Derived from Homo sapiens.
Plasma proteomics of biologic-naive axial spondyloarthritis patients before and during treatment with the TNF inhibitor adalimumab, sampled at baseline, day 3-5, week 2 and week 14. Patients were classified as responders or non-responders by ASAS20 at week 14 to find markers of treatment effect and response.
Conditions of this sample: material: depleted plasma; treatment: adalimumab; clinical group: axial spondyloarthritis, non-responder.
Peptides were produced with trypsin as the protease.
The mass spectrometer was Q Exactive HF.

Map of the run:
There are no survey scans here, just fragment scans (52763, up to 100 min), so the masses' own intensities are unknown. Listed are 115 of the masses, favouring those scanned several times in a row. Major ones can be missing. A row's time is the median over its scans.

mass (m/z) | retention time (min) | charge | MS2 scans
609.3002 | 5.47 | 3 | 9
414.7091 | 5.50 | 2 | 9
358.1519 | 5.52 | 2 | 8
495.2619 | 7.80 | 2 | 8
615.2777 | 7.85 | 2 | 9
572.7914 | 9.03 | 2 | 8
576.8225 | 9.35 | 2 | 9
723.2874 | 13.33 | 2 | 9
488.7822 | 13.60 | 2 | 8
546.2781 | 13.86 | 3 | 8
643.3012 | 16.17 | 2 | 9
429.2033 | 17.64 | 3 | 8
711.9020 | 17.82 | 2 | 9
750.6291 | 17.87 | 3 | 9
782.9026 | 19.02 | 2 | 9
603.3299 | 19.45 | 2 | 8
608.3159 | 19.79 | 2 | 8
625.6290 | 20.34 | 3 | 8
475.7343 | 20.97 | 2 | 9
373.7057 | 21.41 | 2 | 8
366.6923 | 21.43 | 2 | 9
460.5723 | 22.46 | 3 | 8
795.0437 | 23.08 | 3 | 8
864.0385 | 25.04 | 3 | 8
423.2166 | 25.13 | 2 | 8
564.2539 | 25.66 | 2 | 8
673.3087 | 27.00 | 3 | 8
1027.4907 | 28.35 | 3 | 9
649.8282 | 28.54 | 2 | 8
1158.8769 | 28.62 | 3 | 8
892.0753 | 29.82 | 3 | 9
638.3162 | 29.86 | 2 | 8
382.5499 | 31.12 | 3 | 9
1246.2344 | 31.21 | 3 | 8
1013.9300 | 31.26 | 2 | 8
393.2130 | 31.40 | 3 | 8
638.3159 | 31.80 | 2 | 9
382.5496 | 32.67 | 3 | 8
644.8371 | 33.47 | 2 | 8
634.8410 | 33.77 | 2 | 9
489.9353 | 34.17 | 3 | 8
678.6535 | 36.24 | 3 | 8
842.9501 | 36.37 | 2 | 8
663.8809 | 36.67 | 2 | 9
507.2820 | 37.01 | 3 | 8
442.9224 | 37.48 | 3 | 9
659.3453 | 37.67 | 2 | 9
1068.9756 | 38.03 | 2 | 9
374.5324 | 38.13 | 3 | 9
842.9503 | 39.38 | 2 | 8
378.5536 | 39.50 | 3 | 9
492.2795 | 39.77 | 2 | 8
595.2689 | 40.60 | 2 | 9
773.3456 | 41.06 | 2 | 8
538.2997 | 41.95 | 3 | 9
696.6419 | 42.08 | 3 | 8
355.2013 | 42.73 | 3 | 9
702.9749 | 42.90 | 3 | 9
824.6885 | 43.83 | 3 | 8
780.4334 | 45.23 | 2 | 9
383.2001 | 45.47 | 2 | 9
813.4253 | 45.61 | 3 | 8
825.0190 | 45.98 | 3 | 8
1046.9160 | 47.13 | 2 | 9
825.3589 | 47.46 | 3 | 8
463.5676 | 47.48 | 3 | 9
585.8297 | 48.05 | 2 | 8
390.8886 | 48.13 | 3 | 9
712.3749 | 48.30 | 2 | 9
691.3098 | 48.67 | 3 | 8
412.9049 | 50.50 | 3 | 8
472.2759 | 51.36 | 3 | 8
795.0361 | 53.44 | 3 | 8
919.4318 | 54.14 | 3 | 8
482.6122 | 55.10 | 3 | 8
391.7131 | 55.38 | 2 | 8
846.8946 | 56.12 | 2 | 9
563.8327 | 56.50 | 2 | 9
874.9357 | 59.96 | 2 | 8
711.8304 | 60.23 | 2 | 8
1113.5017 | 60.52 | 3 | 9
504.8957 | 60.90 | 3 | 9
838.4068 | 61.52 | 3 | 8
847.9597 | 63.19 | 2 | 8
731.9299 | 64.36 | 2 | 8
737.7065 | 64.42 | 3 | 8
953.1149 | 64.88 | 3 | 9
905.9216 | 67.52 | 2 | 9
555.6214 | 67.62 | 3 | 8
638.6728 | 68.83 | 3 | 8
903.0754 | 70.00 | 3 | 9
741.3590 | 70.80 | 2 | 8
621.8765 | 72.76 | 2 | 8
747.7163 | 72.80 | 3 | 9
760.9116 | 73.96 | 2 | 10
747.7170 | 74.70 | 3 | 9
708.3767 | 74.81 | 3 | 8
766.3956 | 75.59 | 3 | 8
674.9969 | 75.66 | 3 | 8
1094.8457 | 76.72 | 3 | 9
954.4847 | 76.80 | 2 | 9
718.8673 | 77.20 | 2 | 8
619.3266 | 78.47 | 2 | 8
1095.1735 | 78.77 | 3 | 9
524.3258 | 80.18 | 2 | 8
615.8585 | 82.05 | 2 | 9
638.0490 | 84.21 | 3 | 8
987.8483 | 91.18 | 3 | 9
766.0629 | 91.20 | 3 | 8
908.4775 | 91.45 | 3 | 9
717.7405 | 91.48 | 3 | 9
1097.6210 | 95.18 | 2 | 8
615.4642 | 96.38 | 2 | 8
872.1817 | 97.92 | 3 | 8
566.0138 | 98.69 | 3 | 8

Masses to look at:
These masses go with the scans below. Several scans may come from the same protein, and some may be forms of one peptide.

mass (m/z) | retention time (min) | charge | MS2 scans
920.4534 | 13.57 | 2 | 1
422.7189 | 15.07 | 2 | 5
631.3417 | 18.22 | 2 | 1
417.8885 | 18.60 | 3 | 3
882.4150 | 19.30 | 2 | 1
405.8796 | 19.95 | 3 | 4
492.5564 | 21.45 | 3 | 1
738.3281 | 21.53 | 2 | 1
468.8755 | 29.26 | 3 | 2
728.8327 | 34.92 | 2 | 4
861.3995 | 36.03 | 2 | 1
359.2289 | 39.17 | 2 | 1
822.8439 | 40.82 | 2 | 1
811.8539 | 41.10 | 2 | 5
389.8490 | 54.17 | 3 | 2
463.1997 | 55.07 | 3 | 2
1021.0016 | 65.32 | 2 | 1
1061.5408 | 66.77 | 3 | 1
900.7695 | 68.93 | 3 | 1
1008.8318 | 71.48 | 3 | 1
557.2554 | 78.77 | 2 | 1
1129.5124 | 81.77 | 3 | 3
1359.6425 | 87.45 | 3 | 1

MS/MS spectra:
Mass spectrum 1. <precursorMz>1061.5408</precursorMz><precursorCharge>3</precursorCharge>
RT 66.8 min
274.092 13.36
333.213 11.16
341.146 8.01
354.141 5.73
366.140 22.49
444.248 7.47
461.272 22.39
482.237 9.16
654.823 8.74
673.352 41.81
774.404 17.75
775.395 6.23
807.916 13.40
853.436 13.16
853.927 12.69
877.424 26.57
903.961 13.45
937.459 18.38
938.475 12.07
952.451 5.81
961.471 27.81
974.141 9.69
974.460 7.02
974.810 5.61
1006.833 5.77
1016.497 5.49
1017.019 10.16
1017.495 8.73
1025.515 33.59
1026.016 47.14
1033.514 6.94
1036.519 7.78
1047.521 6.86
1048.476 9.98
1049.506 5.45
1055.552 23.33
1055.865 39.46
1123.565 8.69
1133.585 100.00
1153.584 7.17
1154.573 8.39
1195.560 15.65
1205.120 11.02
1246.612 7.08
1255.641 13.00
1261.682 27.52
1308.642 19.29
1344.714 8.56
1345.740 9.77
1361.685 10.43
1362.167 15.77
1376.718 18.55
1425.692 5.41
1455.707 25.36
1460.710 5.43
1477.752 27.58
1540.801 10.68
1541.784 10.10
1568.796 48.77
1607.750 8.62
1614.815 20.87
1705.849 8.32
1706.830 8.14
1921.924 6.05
Fragment matches:
  333.213 y3 +SVK
  461.272 y4 +Q
  673.352 y6 +PD
  774.404 y7 +T
  937.459 y8 +Y
  1036.519 y9 +V
  1133.585 y10 +P
  1261.682 y11 +K
  1376.718 y12 +D
  1477.752 y13 +T
  1614.815 y14 +H
  807.916 y14²⁺
  1153.584 y20²⁺
  877.424 b7
  1048.476 b9 +NG
  1195.560 b10 +F
  1308.642 b11 +L
  654.823 b11²⁺
  1455.707 b12 +F
  1568.796 b13 +I
  1705.849 b14 +H
  853.436 b14²⁺
  903.961 b15²⁺ +T
  1921.924 b16 +D
  961.471 b16²⁺
  1025.515 b17²⁺ +K
  1123.565 b19²⁺ +PV
  1205.120 b20²⁺ +Y
  1255.641 b21²⁺ +T
  1361.685 b23²⁺ +PD
  1425.692 b24²⁺ +Q
  444.248 y4-NH3
  1460.710 y13-NH3
  952.451 b16-H2O²⁺
  1016.497 b17-H2O²⁺
  1017.019 b17-NH3²⁺
  1246.612 b21-H2O²⁺
  1540.801 a13
  1055.552 precursor-H2O³⁺
  1055.865 precursor-NH3³⁺
  341.146 int(PDQ)
  354.141 int(HTD)
  482.237 int(HTDK)
  1026.016 b17²⁺ iso1
First choice: RMPITYDNGFLFIHTDKPVYTPDQSVK [confident]
Protein: Complement C5 (C5, P01031)

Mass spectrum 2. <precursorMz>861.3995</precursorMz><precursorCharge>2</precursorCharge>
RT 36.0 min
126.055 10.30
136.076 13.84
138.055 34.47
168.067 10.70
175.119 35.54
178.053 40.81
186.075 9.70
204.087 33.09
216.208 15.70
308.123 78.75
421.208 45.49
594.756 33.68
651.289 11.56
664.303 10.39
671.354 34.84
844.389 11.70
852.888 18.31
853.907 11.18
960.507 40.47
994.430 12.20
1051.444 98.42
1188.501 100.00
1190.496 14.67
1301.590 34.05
Fragment matches:
  175.119 y1 +R
  664.303 y5
  994.430 y8 +SNE
  1051.444 y9 +G
  1188.501 y10 +H
  594.756 y10²⁺
  1301.590 y11 +L
  651.289 y11²⁺
  308.123 b3 +SGY
  421.208 b4 +L
  671.354 b6 +LH
  852.888 precursor-NH3²⁺
  136.076 Y immonium
First choice: SGYLLHGSNEITC[Carbamidomethyl]N[Deamidated]R [confident]
Protein: Coagulation factor XIII B chain (F13B, P05160)

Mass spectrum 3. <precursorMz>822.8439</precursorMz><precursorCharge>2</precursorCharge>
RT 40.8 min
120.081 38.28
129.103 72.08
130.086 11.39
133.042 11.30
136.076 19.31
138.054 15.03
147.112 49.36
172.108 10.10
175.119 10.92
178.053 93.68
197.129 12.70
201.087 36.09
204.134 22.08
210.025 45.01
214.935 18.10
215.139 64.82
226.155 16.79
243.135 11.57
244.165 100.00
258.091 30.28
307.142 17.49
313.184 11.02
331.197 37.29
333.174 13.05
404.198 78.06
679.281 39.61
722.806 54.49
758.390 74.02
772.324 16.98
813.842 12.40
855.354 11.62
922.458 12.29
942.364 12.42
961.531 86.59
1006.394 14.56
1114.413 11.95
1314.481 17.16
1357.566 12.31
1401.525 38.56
Fragment matches:
  147.112 y1 +K
  244.165 y2 +P
  331.197 y3 +S
  1357.566 y11
  679.281 y11²⁺
  722.806 y12²⁺ +S
  201.087 b2 +AE
  942.364 b8
  1314.481 b11 +NEE
  1401.525 b12 +S
  129.103 y1-H2O
  130.086 y1-NH3
  226.155 y2-H2O
  313.184 y3-H2O
  813.842 precursor-H2O²⁺
  120.081 F immonium
  133.042 C(cam) immonium
First choice: AESPEVC[Carbamidomethyl]FNEESPK, carrying a sodium ion in place of a proton (+21.982 Da) at an undetermined site [possible]
Protein: Afamin (AFM, P43652), if the peptide is right

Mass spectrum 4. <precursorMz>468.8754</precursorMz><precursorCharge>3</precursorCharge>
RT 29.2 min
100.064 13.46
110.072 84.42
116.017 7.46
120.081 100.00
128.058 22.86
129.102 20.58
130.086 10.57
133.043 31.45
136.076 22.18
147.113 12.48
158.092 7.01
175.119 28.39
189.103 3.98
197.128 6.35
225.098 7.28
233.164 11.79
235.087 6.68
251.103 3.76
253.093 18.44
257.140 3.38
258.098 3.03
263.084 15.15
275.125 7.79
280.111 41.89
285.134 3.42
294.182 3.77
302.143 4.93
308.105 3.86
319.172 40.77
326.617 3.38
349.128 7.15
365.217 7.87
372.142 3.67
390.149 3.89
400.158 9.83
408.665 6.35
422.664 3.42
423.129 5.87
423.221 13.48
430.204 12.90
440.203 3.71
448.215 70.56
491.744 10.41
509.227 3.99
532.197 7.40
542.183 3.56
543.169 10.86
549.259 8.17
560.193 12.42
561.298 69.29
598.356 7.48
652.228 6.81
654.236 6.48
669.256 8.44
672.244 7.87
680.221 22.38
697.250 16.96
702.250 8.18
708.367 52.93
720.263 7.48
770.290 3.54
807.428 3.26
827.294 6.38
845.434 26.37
Fragment matches:
  175.119 y1 +R
  319.172 y3 +GS
  448.215 y4 +E
  561.298 y5 +L
  708.367 y6 +F
  845.434 y7 +H
  423.221 y7²⁺
  491.744 y8²⁺ +H
  549.259 y9²⁺ +D
  308.105 b2 +C[Carbamidomethyl]F
  423.129 b3 +D
  560.193 b4 +H
  697.250 b5 +H
  349.128 b5²⁺
  422.664 b6²⁺ +F
  158.092 y1-NH3
  302.143 y3-NH3
  430.204 y4-H2O
  542.183 b4-H2O
  133.043 a1
  280.111 a2
  532.197 a4
  669.256 a5
  225.098 int(DH-CO)
  253.093 int(DH)
  257.140 int(HF-CO)
  275.125 int(HH)
  285.134 int(HF)
  390.149 int(DHH)
  400.158 int(FDH)
  110.072 H immonium
  120.081 F immonium
First choice: C[Carbamidomethyl]FDHHFLEGSR [confident]
Protein: Coagulation factor XIII B chain (F13B, P05160)

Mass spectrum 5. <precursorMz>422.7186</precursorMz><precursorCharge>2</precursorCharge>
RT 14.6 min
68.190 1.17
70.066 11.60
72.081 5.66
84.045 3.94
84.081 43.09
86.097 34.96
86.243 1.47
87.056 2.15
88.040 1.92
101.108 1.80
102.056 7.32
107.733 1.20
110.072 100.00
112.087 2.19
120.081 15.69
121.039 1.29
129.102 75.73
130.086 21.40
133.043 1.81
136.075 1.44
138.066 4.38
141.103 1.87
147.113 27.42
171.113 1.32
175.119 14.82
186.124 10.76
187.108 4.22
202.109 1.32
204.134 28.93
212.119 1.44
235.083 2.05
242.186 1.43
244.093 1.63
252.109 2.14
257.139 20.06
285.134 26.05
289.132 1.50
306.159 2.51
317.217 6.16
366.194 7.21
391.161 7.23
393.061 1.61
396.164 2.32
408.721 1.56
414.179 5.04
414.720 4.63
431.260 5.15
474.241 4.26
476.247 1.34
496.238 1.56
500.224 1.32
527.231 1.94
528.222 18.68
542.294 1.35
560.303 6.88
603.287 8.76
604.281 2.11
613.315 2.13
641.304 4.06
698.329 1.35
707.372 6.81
Fragment matches:
  147.113 y1 +K
  204.134 y2 +G
  317.217 y3 +L
  431.260 y4 +N
  560.303 y5 +Q[Deamidated]
  707.372 y6 +F
  285.134 b2 +HF
  414.179 b3 +Q[Deamidated]
  528.222 b4 +N
  641.304 b5 +L
  698.329 b6 +G
  129.102 y1-H2O
  130.086 y1-NH3
  186.124 y2-H2O
  187.108 y2-NH3
  396.164 b3-H2O
  257.139 a2
  500.224 a4
  171.113 int(LG)
  244.093 int(Q[Deamidated]N)
  391.161 int(FQ[Deamidated]N)
  84.081 K-NH3 immonium
  86.097 L/I immonium
  87.056 N immonium
  101.108 K immonium
  110.072 H immonium
  120.081 F immonium
First choice: HFQ[Deamidated]NLGK [confident]
Protein: Afamin (AFM, P43652)

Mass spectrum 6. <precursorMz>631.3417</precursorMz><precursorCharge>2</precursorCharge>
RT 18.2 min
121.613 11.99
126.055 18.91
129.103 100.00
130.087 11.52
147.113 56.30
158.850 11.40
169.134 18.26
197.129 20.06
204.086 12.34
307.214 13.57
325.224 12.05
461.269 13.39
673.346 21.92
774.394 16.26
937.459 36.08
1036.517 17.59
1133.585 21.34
Against scan 1, the neutral mass is about 1920.93 Da lighter. Recurring here: that scan's y4, y6, y7, y8, y9 and y10.
Fragment matches:
  147.113 y1 +K
  461.269 y4 +QSV
  673.346 y6 +PD
  774.394 y7 +T
  937.459 y8 +Y
  1036.517 y9 +V
  1133.585 y10 +P
  325.224 b3 +KPV
  129.103 y1-H2O
  130.087 y1-NH3
  307.214 b3-H2O
  169.134 int(PV-CO)
  197.129 int(PV)
First choice: KPVYTPDQSVK [confident]
Protein: Complement C5 (C5, P01031)

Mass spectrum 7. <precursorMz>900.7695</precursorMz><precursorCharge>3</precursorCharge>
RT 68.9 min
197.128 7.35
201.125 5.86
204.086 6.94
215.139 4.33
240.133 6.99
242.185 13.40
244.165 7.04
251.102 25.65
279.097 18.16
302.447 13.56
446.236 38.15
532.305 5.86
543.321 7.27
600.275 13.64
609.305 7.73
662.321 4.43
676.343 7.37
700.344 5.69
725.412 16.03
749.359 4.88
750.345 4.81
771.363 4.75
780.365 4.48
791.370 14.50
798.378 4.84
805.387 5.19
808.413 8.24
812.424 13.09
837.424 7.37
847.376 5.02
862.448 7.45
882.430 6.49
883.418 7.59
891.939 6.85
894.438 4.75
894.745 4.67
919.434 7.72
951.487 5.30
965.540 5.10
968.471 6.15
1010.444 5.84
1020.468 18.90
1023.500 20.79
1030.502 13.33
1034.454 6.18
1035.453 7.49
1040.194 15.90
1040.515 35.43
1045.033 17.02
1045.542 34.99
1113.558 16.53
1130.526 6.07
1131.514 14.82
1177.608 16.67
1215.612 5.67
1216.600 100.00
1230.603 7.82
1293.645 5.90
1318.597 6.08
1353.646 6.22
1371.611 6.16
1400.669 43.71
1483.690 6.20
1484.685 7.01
Fragment matches:
  446.236 y4
  676.343 y6 +MV
  791.370 y7 +N[Deamidated]
  919.434 y8 +Q
  1020.468 y9 +T
  1216.600 y11 +PV
  968.471 y17²⁺
  1371.611 b12
  1484.685 b13 +I
  240.133 b2-H2O
  882.430 b16-H2O²⁺
  894.745 precursor-H2O³⁺
First choice: EKFSDASYQ[Deamidated]SINIPVTQN[Deamidated]MVPSSR [unlikely]; EKFSDASYQSIN[Deamidated]IPVTQN[Deamidated]MVPSSR [unlikely]; EKFSDASYQSINIPVTQN[Deamidated]MVPSSR as its M+1 isotope [unlikely]
Protein: Complement C5 (C5, P01031)

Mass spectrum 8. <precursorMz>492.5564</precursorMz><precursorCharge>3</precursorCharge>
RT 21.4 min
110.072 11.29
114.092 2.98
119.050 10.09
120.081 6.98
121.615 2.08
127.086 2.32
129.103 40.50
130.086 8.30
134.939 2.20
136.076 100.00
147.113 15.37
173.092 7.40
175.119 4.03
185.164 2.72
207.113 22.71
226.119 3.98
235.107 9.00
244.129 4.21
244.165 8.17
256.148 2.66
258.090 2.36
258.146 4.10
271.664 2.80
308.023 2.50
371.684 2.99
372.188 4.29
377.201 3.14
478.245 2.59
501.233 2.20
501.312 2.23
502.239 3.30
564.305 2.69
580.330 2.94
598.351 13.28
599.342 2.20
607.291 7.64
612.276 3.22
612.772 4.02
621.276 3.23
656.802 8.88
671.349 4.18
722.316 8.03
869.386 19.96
Fragment matches:
  147.113 y1 +K
  377.201 y3 +TE
  478.245 y4 +T
  607.291 y5 +E
  722.316 y6 +N[Deamidated]
  869.386 y7 +F
  621.276 y10²⁺ +EDK
  656.802 y11²⁺ +A
  235.107 b2 +YA
  129.103 y1-H2O
  130.086 y1-NH3
  258.146 y2-H2O
  612.276 y10-H2O²⁺
  612.772 y10-NH3²⁺
  207.113 a2
  244.129 int(DK)
  120.081 F immonium
  136.076 Y immonium
First choice: YAEDKFN[Deamidated]ETTEK [confident]
Protein: Afamin (AFM, P43652)

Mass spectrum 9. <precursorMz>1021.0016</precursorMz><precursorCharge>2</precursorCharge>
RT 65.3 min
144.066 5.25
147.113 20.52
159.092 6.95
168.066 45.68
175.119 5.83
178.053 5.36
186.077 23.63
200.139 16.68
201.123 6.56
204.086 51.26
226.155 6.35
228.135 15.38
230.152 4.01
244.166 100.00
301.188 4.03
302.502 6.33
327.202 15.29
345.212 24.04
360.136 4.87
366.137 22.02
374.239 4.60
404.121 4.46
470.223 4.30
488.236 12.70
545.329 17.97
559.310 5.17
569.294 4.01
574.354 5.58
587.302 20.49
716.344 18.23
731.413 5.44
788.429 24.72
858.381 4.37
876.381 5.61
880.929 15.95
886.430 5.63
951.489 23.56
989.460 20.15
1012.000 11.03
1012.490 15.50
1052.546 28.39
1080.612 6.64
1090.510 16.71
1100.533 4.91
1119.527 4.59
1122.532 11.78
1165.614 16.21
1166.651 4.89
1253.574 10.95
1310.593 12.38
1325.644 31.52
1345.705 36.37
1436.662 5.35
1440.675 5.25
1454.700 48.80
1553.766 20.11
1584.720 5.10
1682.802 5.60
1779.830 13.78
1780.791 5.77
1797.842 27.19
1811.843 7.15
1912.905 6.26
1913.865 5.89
Fragment matches:
  147.113 y1 +K
  244.166 y2 +P
  345.212 y3 +T
  545.329 y5 +SL
  731.413 y6 +W
  788.429 y7 +G
  951.489 y8 +Y
  1052.546 y9 +T
  1165.614 y10 +L
  1325.644 y11 +C[Carbamidomethyl]
  1454.700 y12 +E
  1553.766 y13 +V
  1682.802 y14 +E
  1811.843 y15 +E
  1912.905 y16 +T
  230.152 b2 +KT
  488.236 b4 +EE
  587.302 b5 +V
  716.344 b6 +E
  876.381 b7 +C[Carbamidomethyl]
  989.460 b8 +L
  1090.510 b9 +T
  1253.574 b10 +Y
  1310.593 b11 +G
  1797.842 b15
  226.155 y2-H2O
  327.202 y3-H2O
  470.223 b4-H2O
  569.294 b5-H2O
  1779.830 b15-H2O
  1780.791 b15-NH3
  559.310 a5
  1012.000 precursor-H2O²⁺
  1012.490 precursor-NH3²⁺
  201.123 int(SL)
  159.092 W immonium
First choice: KTEEVEC[Carbamidomethyl]LTYGWSLTPK [confident]
Protein: Coagulation factor XIII B chain (F13B, P05160)

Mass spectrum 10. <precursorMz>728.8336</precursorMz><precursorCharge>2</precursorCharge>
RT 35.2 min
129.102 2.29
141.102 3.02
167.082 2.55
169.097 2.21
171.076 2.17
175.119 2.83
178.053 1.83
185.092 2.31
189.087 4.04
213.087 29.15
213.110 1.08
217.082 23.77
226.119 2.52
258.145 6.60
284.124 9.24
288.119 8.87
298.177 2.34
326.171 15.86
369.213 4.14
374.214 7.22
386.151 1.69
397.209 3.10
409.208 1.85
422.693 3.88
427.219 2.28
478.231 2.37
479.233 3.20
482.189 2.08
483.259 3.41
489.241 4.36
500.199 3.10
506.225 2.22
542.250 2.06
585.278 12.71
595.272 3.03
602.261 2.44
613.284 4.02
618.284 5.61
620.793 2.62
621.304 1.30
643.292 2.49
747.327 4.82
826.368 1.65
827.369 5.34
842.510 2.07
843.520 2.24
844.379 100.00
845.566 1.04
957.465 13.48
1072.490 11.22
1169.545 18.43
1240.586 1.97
Fragment matches:
  175.119 y1 +R
  374.214 y3 +QA
  489.241 y4 +N[Deamidated]
  618.284 y5 +E
  747.327 y6 +E
  844.379 y7 +P
  422.693 y7²⁺
  957.465 y8 +L
  479.233 y8²⁺
  1072.490 y9 +D
  1169.545 y10 +P
  585.278 y10²⁺
  1240.586 y11 +A
  620.793 y11²⁺
  217.082 b2 +TD
  288.119 b3 +A
  500.199 b5 +PD
  613.284 b6 +L
  826.368 y7-H2O
  482.189 b5-H2O
  595.272 b6-H2O
  189.087 a2
  141.102 int(AP-CO)
  169.097 int(AP)
  185.092 int(PD-CO)
  213.087 int(PD)
  284.124 int(DAP)
  326.171 int(PDL)
  397.209 int(APDL)
First choice: TDAPDLPEEN[Deamidated]QAR [probable]
Protein: Complement C5 (C5, P01031)

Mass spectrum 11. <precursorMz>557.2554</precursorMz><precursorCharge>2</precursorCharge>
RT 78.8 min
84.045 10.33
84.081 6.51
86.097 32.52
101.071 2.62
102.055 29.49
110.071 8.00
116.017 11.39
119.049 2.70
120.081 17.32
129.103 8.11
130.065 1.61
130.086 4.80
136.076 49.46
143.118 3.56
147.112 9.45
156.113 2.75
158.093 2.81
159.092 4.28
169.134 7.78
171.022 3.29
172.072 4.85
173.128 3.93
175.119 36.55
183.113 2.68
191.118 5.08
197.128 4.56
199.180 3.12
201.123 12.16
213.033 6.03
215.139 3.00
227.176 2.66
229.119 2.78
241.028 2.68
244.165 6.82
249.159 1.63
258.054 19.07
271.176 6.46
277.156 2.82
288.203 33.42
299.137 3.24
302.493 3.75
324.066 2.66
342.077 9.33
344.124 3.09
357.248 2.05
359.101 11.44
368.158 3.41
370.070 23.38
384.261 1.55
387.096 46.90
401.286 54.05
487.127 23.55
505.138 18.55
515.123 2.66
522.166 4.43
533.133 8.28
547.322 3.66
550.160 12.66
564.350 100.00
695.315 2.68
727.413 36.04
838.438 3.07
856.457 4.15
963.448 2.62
Fragment matches:
  175.119 y1 +R
  288.203 y2 +L
  401.286 y3 +L
  564.350 y4 +Y
  727.413 y5 +Y
  856.457 y6 +E
  258.054 b2 +C[Carbamidomethyl]N[Ammonia-loss]
  387.096 b3 +E
  550.160 b4 +Y
  158.093 y1-NH3
  271.176 y2-NH3
  384.261 y3-NH3
  547.322 y4-NH3
  838.438 y6-H2O
  241.028 b2-NH3
  370.070 b3-NH3
  533.133 b4-NH3
  359.101 a3
  522.166 a4
  199.180 int(LL-CO)
  227.176 int(LL)
  249.159 int(YL-CO)
  277.156 int(YL)
  84.045 E-H2O immonium
  86.097 L/I immonium
  102.055 E immonium
  136.076 Y immonium
First choice: C[Carbamidomethyl]N[Ammonia-loss]EYYLLR [probable]
Protein: Coagulation factor XIII B chain (F13B, P05160)

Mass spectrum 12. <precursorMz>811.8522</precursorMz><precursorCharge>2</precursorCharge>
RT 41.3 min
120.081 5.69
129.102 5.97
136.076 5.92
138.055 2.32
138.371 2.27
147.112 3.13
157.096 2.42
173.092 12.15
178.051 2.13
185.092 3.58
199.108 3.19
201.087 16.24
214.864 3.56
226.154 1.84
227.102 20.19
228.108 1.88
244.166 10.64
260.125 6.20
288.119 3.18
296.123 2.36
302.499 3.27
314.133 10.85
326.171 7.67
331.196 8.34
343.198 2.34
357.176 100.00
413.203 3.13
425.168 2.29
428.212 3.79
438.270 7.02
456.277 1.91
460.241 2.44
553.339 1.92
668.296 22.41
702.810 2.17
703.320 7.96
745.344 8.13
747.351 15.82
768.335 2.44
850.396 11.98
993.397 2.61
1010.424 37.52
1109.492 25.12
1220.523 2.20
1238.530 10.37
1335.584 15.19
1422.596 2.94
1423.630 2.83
Fragment matches:
  147.112 y1 +K
  244.166 y2 +P
  331.196 y3 +S
  460.241 y4 +E
  703.320 y6 +NE
  850.396 y7 +F
  1010.424 y8 +C[Carbamidomethyl]
  1109.492 y9 +V
  1238.530 y10 +E
  1335.584 y11 +P
  668.296 y11²⁺
  201.087 b2 +AE
  288.119 b3 +S
  129.102 y1-H2O
  226.154 y2-H2O
  993.397 y8-NH3
  1220.523 y10-H2O
  702.810 y12-H2O²⁺
  173.092 a2
  260.125 a3
  157.096 int(SP-CO)
  185.092 int(SP)
  199.108 int(PE-CO)
  227.102 int(PE)
  296.123 int(ESP-H2O)
  314.133 int(ESP)
  326.171 int(PEV)
  413.203 int(SPEV)
  120.081 F immonium
  228.108 int(PE) iso1
First choice: AESPEVC[Carbamidomethyl]FNEESPK [confident]
Protein: Afamin (AFM, P43652)

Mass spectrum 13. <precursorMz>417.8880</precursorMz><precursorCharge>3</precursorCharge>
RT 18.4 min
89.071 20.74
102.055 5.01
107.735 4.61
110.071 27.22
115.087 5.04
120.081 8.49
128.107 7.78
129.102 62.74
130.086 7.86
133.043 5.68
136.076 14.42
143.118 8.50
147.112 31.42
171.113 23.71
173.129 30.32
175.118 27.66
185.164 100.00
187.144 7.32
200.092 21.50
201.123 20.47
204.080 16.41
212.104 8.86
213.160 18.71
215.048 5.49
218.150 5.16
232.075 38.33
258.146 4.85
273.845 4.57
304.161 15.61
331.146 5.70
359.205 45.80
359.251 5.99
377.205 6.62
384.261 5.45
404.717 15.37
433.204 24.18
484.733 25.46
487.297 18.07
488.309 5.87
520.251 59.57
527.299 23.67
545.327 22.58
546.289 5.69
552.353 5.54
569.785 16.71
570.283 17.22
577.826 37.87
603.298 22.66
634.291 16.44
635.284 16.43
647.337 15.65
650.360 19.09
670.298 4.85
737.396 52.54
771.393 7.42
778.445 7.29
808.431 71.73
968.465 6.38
Fragment matches:
  175.118 y1 +R
  359.205 y3 +PS
  487.297 y4 +K
  650.360 y5 +Y
  737.396 y6 +S
  808.431 y7 +A
  404.717 y7²⁺
  968.465 y8 +C[Carbamidomethyl]
  484.733 y8²⁺
  520.251 y9²⁺ +A
  569.785 y10²⁺ +V
  213.160 b2 +IV
  185.164 a2
  143.118 int(VA-CO)
  171.113 int(VA)
  204.080 int(AC[Carbamidomethyl]-CO)
  232.075 int(AC[Carbamidomethyl])
  133.043 C(cam) immonium
  136.076 Y immonium
  570.283 y10²⁺ iso1
First choice: IVAC[Carbamidomethyl]ASYKPSR [confident]
Protein: Complement C5 (C5, P01031)

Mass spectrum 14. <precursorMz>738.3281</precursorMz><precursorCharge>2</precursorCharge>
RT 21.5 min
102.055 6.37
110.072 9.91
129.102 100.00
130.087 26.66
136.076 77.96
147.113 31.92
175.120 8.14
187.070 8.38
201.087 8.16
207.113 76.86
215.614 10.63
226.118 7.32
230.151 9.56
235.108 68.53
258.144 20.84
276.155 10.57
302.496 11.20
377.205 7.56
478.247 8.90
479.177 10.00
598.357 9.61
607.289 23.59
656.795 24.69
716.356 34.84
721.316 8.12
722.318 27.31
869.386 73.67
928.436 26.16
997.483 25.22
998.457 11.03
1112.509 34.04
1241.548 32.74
The same neutral mass as scan 8, at another charge and at about the same time. Recurring here: scan 8's b2, y1, y3, y4, y5, y6, y7 and y11²⁺.
Fragment matches:
  147.113 y1 +K
  276.155 y2 +E
  377.205 y3 +T
  478.247 y4 +T
  607.289 y5 +E
  722.318 y6 +N[Deamidated]
  869.386 y7 +F
  997.483 y8 +K
  1112.509 y9 +D
  1241.548 y10 +E
  656.795 y11²⁺ +A
  235.108 b2 +YA
  479.177 b4 +ED
  129.102 y1-H2O
  130.087 y1-NH3
  258.144 y2-H2O
  207.113 a2
  201.087 int(AE)
  102.055 E immonium
  136.076 Y immonium
First choice: YAEDKFN[Deamidated]ETTEK [confident]
Protein: Afamin (AFM, P43652)

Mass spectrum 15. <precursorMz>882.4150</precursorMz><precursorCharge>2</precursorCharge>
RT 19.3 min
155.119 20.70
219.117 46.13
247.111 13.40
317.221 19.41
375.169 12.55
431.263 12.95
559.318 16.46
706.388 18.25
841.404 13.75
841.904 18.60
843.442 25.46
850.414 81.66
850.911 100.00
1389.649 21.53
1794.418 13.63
Fragment matches:
  317.221 y3 +LGK
  431.263 y4 +N
  559.318 y5 +Q
  706.388 y6 +F
  843.442 y7 +H
  1389.649 y11
  247.111 b2 +M[Oxidation]V
  375.169 b3 +Q
  219.117 a2
  850.414 precursor-CH4SO²⁺
  850.911 precursor-CH4SO²⁺ iso1
First choice: M[Oxidation]VQQ[Deamidated]EC[Carbamidomethyl]KHFQNLGK [probable]
Protein: Afamin (AFM, P43652)

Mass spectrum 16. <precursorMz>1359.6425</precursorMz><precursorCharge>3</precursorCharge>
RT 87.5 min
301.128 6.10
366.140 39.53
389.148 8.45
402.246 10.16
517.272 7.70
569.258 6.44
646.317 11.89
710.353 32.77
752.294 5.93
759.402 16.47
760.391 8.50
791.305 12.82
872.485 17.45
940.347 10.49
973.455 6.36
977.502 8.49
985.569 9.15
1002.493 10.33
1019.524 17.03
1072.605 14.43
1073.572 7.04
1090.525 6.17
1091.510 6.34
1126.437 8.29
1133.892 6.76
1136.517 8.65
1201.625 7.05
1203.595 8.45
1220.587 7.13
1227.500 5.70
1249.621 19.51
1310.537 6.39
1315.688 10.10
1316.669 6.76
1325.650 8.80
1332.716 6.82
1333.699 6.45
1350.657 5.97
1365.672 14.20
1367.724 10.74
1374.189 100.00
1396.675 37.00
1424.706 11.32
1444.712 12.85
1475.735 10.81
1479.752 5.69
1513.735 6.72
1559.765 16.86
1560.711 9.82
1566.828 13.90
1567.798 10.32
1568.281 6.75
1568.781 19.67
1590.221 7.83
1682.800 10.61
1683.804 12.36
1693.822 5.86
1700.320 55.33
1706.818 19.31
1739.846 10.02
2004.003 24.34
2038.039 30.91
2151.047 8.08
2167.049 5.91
Fragment matches:
  1332.716 y11
  1566.828 y13 +SF
  2038.039 y17
  1019.524 y17²⁺
  2167.049 y18 +E
  1220.587 y20²⁺ +C[Carbamidomethyl]L
  1325.650 y22²⁺ +PL
  1374.189 y23²⁺ +P
  1424.706 y24²⁺ +T
  1568.281 y26²⁺ +WT
  752.294 b6
  940.347 b8 +GM
  1126.437 b9 +W
  1227.500 b10 +T
  1315.688 y11-NH3
  1316.669 y22-H2O²⁺
  1365.672 y23-NH3²⁺
  1559.765 y26-NH3²⁺
  791.305 b7-H2O
  1310.537 b11-H2O
  389.148 int(C[Carbamidomethyl]LD)
  710.353 int(PPLC[Carbamidomethyl]LE)
  1568.781 y26²⁺ iso1
First choice: EAYC[Carbamidomethyl]LDGMWTTPPLC[Carbamidomethyl]LEPC[Carbamidomethyl]TLSFTEMEKNNLLLK as its M+2 isotope [probable]
Protein: Coagulation factor XIII B chain (F13B, P05160)

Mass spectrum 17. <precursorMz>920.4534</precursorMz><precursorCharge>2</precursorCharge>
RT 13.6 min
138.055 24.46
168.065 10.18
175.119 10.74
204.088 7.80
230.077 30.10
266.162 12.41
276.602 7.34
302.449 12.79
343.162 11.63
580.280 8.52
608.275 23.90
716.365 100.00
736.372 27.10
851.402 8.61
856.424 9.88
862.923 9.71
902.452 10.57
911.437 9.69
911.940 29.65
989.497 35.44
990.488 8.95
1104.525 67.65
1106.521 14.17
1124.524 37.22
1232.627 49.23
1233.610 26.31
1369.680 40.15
Fragment matches:
  175.119 y1 +R
  716.365 y7
  902.452 y9 +SV
  989.497 y10 +S
  1104.525 y11 +D
  1232.627 y12 +K
  1369.680 y13 +H
  862.923 y16²⁺ +NLQ
  230.077 b2 +DN
  343.162 b3 +L
  608.275 b5 +QH
  736.372 b6 +K
  851.402 b7 +D
  1124.524 b10 +SSV
  1106.521 b10-H2O
  580.280 a5
  911.437 precursor-H2O²⁺
  911.940 precursor-NH3²⁺
  266.162 int(HK)
First choice: DNLQHKDSSVPNTGTAR [confident]
Protein: Complement C5 (C5, P01031)

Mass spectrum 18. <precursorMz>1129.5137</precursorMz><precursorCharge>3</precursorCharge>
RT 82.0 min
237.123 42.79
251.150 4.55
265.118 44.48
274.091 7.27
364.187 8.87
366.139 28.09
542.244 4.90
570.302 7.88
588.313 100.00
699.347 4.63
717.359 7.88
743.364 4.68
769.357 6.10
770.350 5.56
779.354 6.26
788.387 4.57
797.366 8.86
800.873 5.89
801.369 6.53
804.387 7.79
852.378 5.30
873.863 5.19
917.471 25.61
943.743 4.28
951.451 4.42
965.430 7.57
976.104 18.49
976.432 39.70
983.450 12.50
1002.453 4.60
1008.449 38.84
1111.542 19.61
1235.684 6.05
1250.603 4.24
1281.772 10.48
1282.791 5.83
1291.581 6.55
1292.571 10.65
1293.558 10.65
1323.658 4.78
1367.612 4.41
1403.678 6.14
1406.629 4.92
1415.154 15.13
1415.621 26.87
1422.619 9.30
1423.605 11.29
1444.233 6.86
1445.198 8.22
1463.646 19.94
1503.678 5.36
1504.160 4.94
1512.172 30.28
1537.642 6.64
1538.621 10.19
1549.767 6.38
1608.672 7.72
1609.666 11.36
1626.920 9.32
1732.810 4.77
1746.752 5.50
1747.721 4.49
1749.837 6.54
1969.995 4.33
Fragment matches:
  788.387 y6
  1292.571 y10
  1423.605 y11 +M
  1538.621 y12 +D
  1609.666 y13 +A
  873.863 y14²⁺ +H
  1463.646 y24²⁺
  1512.172 y25²⁺ +P
  1008.449 y25³⁺
  265.118 b2 +TY
  364.187 b3 +V
  1503.678 y25-NH3²⁺
  237.123 a2
First choice: TYVPPPFSQDLFTFHADMC[Carbamidomethyl]Q[Deamidated]SQNEELQR [possible]; TYVPPPFSQDLFTFHADMC[Carbamidomethyl]QSQ[Deamidated]NEELQR [unlikely]
The peaks do not settle the modification site.
Protein: Afamin (AFM, P43652), if the peptide is right

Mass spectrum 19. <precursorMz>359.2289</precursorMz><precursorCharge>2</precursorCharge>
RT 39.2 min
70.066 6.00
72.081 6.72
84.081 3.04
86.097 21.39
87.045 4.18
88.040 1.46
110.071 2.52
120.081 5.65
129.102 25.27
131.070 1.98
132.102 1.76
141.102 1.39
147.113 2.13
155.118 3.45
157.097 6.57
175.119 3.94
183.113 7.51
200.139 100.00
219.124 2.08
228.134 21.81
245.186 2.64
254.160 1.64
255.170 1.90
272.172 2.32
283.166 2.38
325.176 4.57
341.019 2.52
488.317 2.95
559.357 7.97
Fragment matches: no assignments
First choice: not identified

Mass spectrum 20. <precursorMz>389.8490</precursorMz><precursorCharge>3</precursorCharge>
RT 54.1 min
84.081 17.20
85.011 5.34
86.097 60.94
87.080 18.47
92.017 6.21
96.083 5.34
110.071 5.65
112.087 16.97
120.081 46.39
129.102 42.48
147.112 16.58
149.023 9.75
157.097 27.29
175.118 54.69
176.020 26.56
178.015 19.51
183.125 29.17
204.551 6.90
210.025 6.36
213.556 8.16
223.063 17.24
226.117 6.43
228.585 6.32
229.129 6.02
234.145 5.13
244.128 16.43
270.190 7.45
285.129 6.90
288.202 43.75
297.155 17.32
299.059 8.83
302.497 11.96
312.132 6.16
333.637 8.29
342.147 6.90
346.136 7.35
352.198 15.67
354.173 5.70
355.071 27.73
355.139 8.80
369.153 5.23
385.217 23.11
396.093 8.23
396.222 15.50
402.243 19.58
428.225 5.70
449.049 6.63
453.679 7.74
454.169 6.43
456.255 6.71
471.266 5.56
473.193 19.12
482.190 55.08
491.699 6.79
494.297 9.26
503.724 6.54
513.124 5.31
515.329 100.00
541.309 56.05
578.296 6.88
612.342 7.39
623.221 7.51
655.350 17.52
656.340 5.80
Fragment matches: no assignments
First choice: no peptide assigned

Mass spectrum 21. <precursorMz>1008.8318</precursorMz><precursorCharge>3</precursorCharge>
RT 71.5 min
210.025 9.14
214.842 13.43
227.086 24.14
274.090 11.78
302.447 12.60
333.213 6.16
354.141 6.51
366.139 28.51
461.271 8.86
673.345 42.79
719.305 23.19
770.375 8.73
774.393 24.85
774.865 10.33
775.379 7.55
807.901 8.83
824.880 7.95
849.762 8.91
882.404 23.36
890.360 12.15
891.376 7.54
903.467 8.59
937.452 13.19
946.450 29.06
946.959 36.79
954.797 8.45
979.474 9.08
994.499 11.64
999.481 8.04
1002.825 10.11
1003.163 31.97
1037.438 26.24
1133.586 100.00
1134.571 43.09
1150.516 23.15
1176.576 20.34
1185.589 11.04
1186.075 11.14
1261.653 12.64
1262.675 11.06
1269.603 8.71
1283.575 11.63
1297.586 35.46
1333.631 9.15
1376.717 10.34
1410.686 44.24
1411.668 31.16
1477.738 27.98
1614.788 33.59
Against scan 1, this peptide measures about 158.13 Da lighter. Shared peaks include scan 1's y6, y7, y8, y10, y12, y13, y14 and y14²⁺. Shifted by that mass: scan 1's b7 to 719.305 (b6 here), b9 to 890.360 (b8 here), b10 to 1037.438 (b9 here), b11 to 1150.516 (b10 here), b12 to 1297.586 (b11 here).
Fragment matches:
  333.213 y3 +SVK
  461.271 y4 +Q
  673.345 y6 +PD
  774.393 y7 +T
  937.452 y8 +Y
  1133.586 y10 +PV
  1261.653 y11 +K
  1376.717 y12 +D
  1477.738 y13 +T
  1614.788 y14 +H
  807.901 y14²⁺
  719.305 b6
  890.360 b8 +NG
  1037.438 b9 +F
  1150.516 b10 +L
  1297.586 b11 +F
  1410.686 b12 +I
  824.880 b14²⁺ +HT
  882.404 b15²⁺ +D
  946.450 b16²⁺ +K
  1176.576 b20²⁺
  227.086 b2-H2O
  1002.825 precursor-H2O³⁺
  1003.163 precursor-NH3³⁺
  354.141 int(HTD)
  946.959 b16²⁺ iso1
First choice: M[Oxidation]PITYD[Dehydrated]NGFLFIHTDKPVYTPDQSVK [possible]; M[Oxidation]PIT[Dehydrated]YDNGFLFIHTDKPVYTPDQSVK [unlikely]
The peaks do not settle the modification site.
Protein: Complement C5 (C5, P01031), if the peptide is right

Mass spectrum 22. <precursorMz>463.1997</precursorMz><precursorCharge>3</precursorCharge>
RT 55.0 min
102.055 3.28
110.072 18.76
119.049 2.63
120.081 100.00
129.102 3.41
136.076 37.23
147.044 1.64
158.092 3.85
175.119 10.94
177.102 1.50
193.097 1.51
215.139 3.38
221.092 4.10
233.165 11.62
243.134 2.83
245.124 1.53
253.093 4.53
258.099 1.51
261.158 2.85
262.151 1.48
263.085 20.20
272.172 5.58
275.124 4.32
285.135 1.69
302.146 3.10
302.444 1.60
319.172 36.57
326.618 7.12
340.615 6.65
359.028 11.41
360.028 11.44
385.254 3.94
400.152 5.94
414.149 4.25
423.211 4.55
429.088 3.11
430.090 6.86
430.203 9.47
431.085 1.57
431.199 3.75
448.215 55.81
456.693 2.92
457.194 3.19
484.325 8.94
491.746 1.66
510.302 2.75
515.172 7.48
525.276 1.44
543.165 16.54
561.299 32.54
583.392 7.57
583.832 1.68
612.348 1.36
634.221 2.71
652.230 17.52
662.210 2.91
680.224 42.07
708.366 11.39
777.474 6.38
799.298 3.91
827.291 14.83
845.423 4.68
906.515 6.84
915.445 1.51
Compared with scan 4, the neutral mass is about 17.03 Da lighter. The peaks in common include scan 4's y1, y3, y4, y5, y6, y7, y7²⁺ and y8²⁺. Moved by the same mass, divided by the ion's charge: scan 4's b4 to 543.165, b5 to 680.224, b5²⁺ to 340.615, b6²⁺ to 414.149.
Fragment matches:
  175.119 y1 +R
  262.151 y2 +S
  319.172 y3 +G
  448.215 y4 +E
  561.299 y5 +L
  708.366 y6 +F
  845.423 y7 +H
  423.211 y7²⁺
  491.746 y8²⁺ +H
  543.165 b4
  680.224 b5 +H
  340.615 b5²⁺
  827.291 b6 +F
  414.149 b6²⁺
  158.092 y1-NH3
  245.124 y2-NH3
  302.146 y3-NH3
  430.203 y4-H2O
  662.210 b5-H2O
  263.085 a2
  515.172 a4
  652.230 a5
  799.298 a6
  457.194 precursor-H2O³⁺
  215.139 int(LE-CO)
  233.165 int(FL-CO)
  243.134 int(LE)
  253.093 int(DH)
  261.158 int(FL)
  275.124 int(HH)
  285.135 int(HF)
  102.055 E immonium
  110.072 H immonium
  120.081 F immonium
First choice: C[Pyro-carbamidomethyl]FDHHFLEGSR [likely]
Protein: Coagulation factor XIII B chain (F13B, P05160), if the peptide is right

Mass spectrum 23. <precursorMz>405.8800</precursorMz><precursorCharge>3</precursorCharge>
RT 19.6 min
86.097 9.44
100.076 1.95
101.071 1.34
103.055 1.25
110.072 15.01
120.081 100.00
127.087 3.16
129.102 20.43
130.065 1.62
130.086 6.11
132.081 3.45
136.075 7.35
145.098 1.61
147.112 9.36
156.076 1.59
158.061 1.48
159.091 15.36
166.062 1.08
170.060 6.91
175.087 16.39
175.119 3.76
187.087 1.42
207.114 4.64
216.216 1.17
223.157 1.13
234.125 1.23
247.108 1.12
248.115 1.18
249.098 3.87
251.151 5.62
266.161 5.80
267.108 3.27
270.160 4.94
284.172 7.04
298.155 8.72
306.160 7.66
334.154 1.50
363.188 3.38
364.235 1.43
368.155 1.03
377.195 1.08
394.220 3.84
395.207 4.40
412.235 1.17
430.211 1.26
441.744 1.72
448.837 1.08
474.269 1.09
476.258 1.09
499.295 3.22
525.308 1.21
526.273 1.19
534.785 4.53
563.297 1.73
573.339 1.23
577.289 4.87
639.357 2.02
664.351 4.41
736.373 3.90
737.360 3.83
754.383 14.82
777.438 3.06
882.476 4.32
Fragment matches:
  147.112 y1 +K
  284.172 y2 +H
  412.235 y3 +Q
  525.308 y4 +L
  639.357 y5 +N
  754.383 y6 +D
  882.476 y7 +K
  441.744 y7²⁺
  534.785 y8²⁺ +W
  334.154 b2 +FW
  129.102 y1-H2O
  130.086 y1-NH3
  266.161 y2-H2O
  394.220 y3-H2O
  395.207 y3-NH3
  736.373 y6-H2O
  737.360 y6-NH3
  526.273 y8-NH3²⁺
  306.160 a2
  430.211 int(WKD)
  86.097 L/I immonium
  101.071 Q immonium
  110.072 H immonium
  120.081 F immonium
  159.091 W immonium
First choice: FWKDNLQHK [confident]
Protein: Complement C5 (C5, P01031)

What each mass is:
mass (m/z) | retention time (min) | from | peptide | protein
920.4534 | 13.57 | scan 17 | DNLQHKDSSVPNTGTAR | C5
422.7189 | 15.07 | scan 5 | HFQ[Deamidated]NLGK | AFM
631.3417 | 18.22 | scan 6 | KPVYTPDQSVK | C5
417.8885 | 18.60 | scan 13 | IVAC[Carbamidomethyl]ASYKPSR | C5
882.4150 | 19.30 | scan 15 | M[Oxidation]VQQ[Deamidated]EC[Carbamidomethyl]KHFQNLGK | AFM
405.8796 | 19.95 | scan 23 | FWKDNLQHK | C5
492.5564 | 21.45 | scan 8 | YAEDKFN[Deamidated]ETTEK | AFM
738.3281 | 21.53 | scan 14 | YAEDKFN[Deamidated]ETTEK | AFM
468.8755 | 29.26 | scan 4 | C[Carbamidomethyl]FDHHFLEGSR | F13B
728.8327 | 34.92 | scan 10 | TDAPDLPEEN[Deamidated]QAR | C5
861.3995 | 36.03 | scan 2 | SGYLLHGSNEITC[Carbamidomethyl]N[Deamidated]R | F13B
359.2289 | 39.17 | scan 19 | unlabelled | -
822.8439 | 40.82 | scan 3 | AESPEVC[Carbamidomethyl]FNEESPK + a sodium ion in place of a proton (+21.982 Da) (site open) (only a guess) | AFM, if the peptide is right
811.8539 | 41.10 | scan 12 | AESPEVC[Carbamidomethyl]FNEESPK | AFM
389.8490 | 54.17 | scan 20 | unlabelled | -
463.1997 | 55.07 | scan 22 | C[Pyro-carbamidomethyl]FDHHFLEGSR (uncertain) | F13B, if the peptide is right
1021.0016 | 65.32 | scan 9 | KTEEVEC[Carbamidomethyl]LTYGWSLTPK | F13B
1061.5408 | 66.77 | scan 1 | RMPITYDNGFLFIHTDKPVYTPDQSVK | C5
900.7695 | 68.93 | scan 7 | EKFSDASYQ[Deamidated]SINIPVTQN[Deamidated]MVPSSR (modification uncertain) | C5
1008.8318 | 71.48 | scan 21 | M[Oxidation]PITYD[Dehydrated]NGFLFIHTDKPVYTPDQSVK (uncertain) | C5, if the peptide is right
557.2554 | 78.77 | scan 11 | C[Carbamidomethyl]N[Ammonia-loss]EYYLLR | F13B
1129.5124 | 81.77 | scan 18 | TYVPPPFSQDLFTFHADMC[Carbamidomethyl]Q[Deamidated]SQNEELQR (only a guess) | AFM, if the peptide is right
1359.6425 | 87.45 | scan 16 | EAYC[Carbamidomethyl]LDGMWTTPPLC[Carbamidomethyl]LEPC[Carbamidomethyl]TLSFTEMEKNNLLLK as its M+2 isotope | F13B

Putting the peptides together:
- Scans 1, 6, 7, 10, 13, 17 and 23: 7 peptides of Complement C5 (C5, P01031). These scans cover residues 116-142, 437-449, 516-539, 1227-1246 and 1402-1412 of its 1676 residues. Scan 21 may belong here too.
- Scans 2, 4, 9, 11 and 16: 5 peptides of Coagulation factor XIII B chain (F13B, P05160). These scans cover residues 191-207, 366-380, 425-432 and 553-597 of its 661 residues. Scan 22 may belong here too.
- Scans 5, 8, 12, 14 and 15: 4 peptides of Afamin (AFM, P43652). These scans cover residues 396-407, 411-424 and 583-596 of its 599 residues. Scans 3 and 18 may belong here too.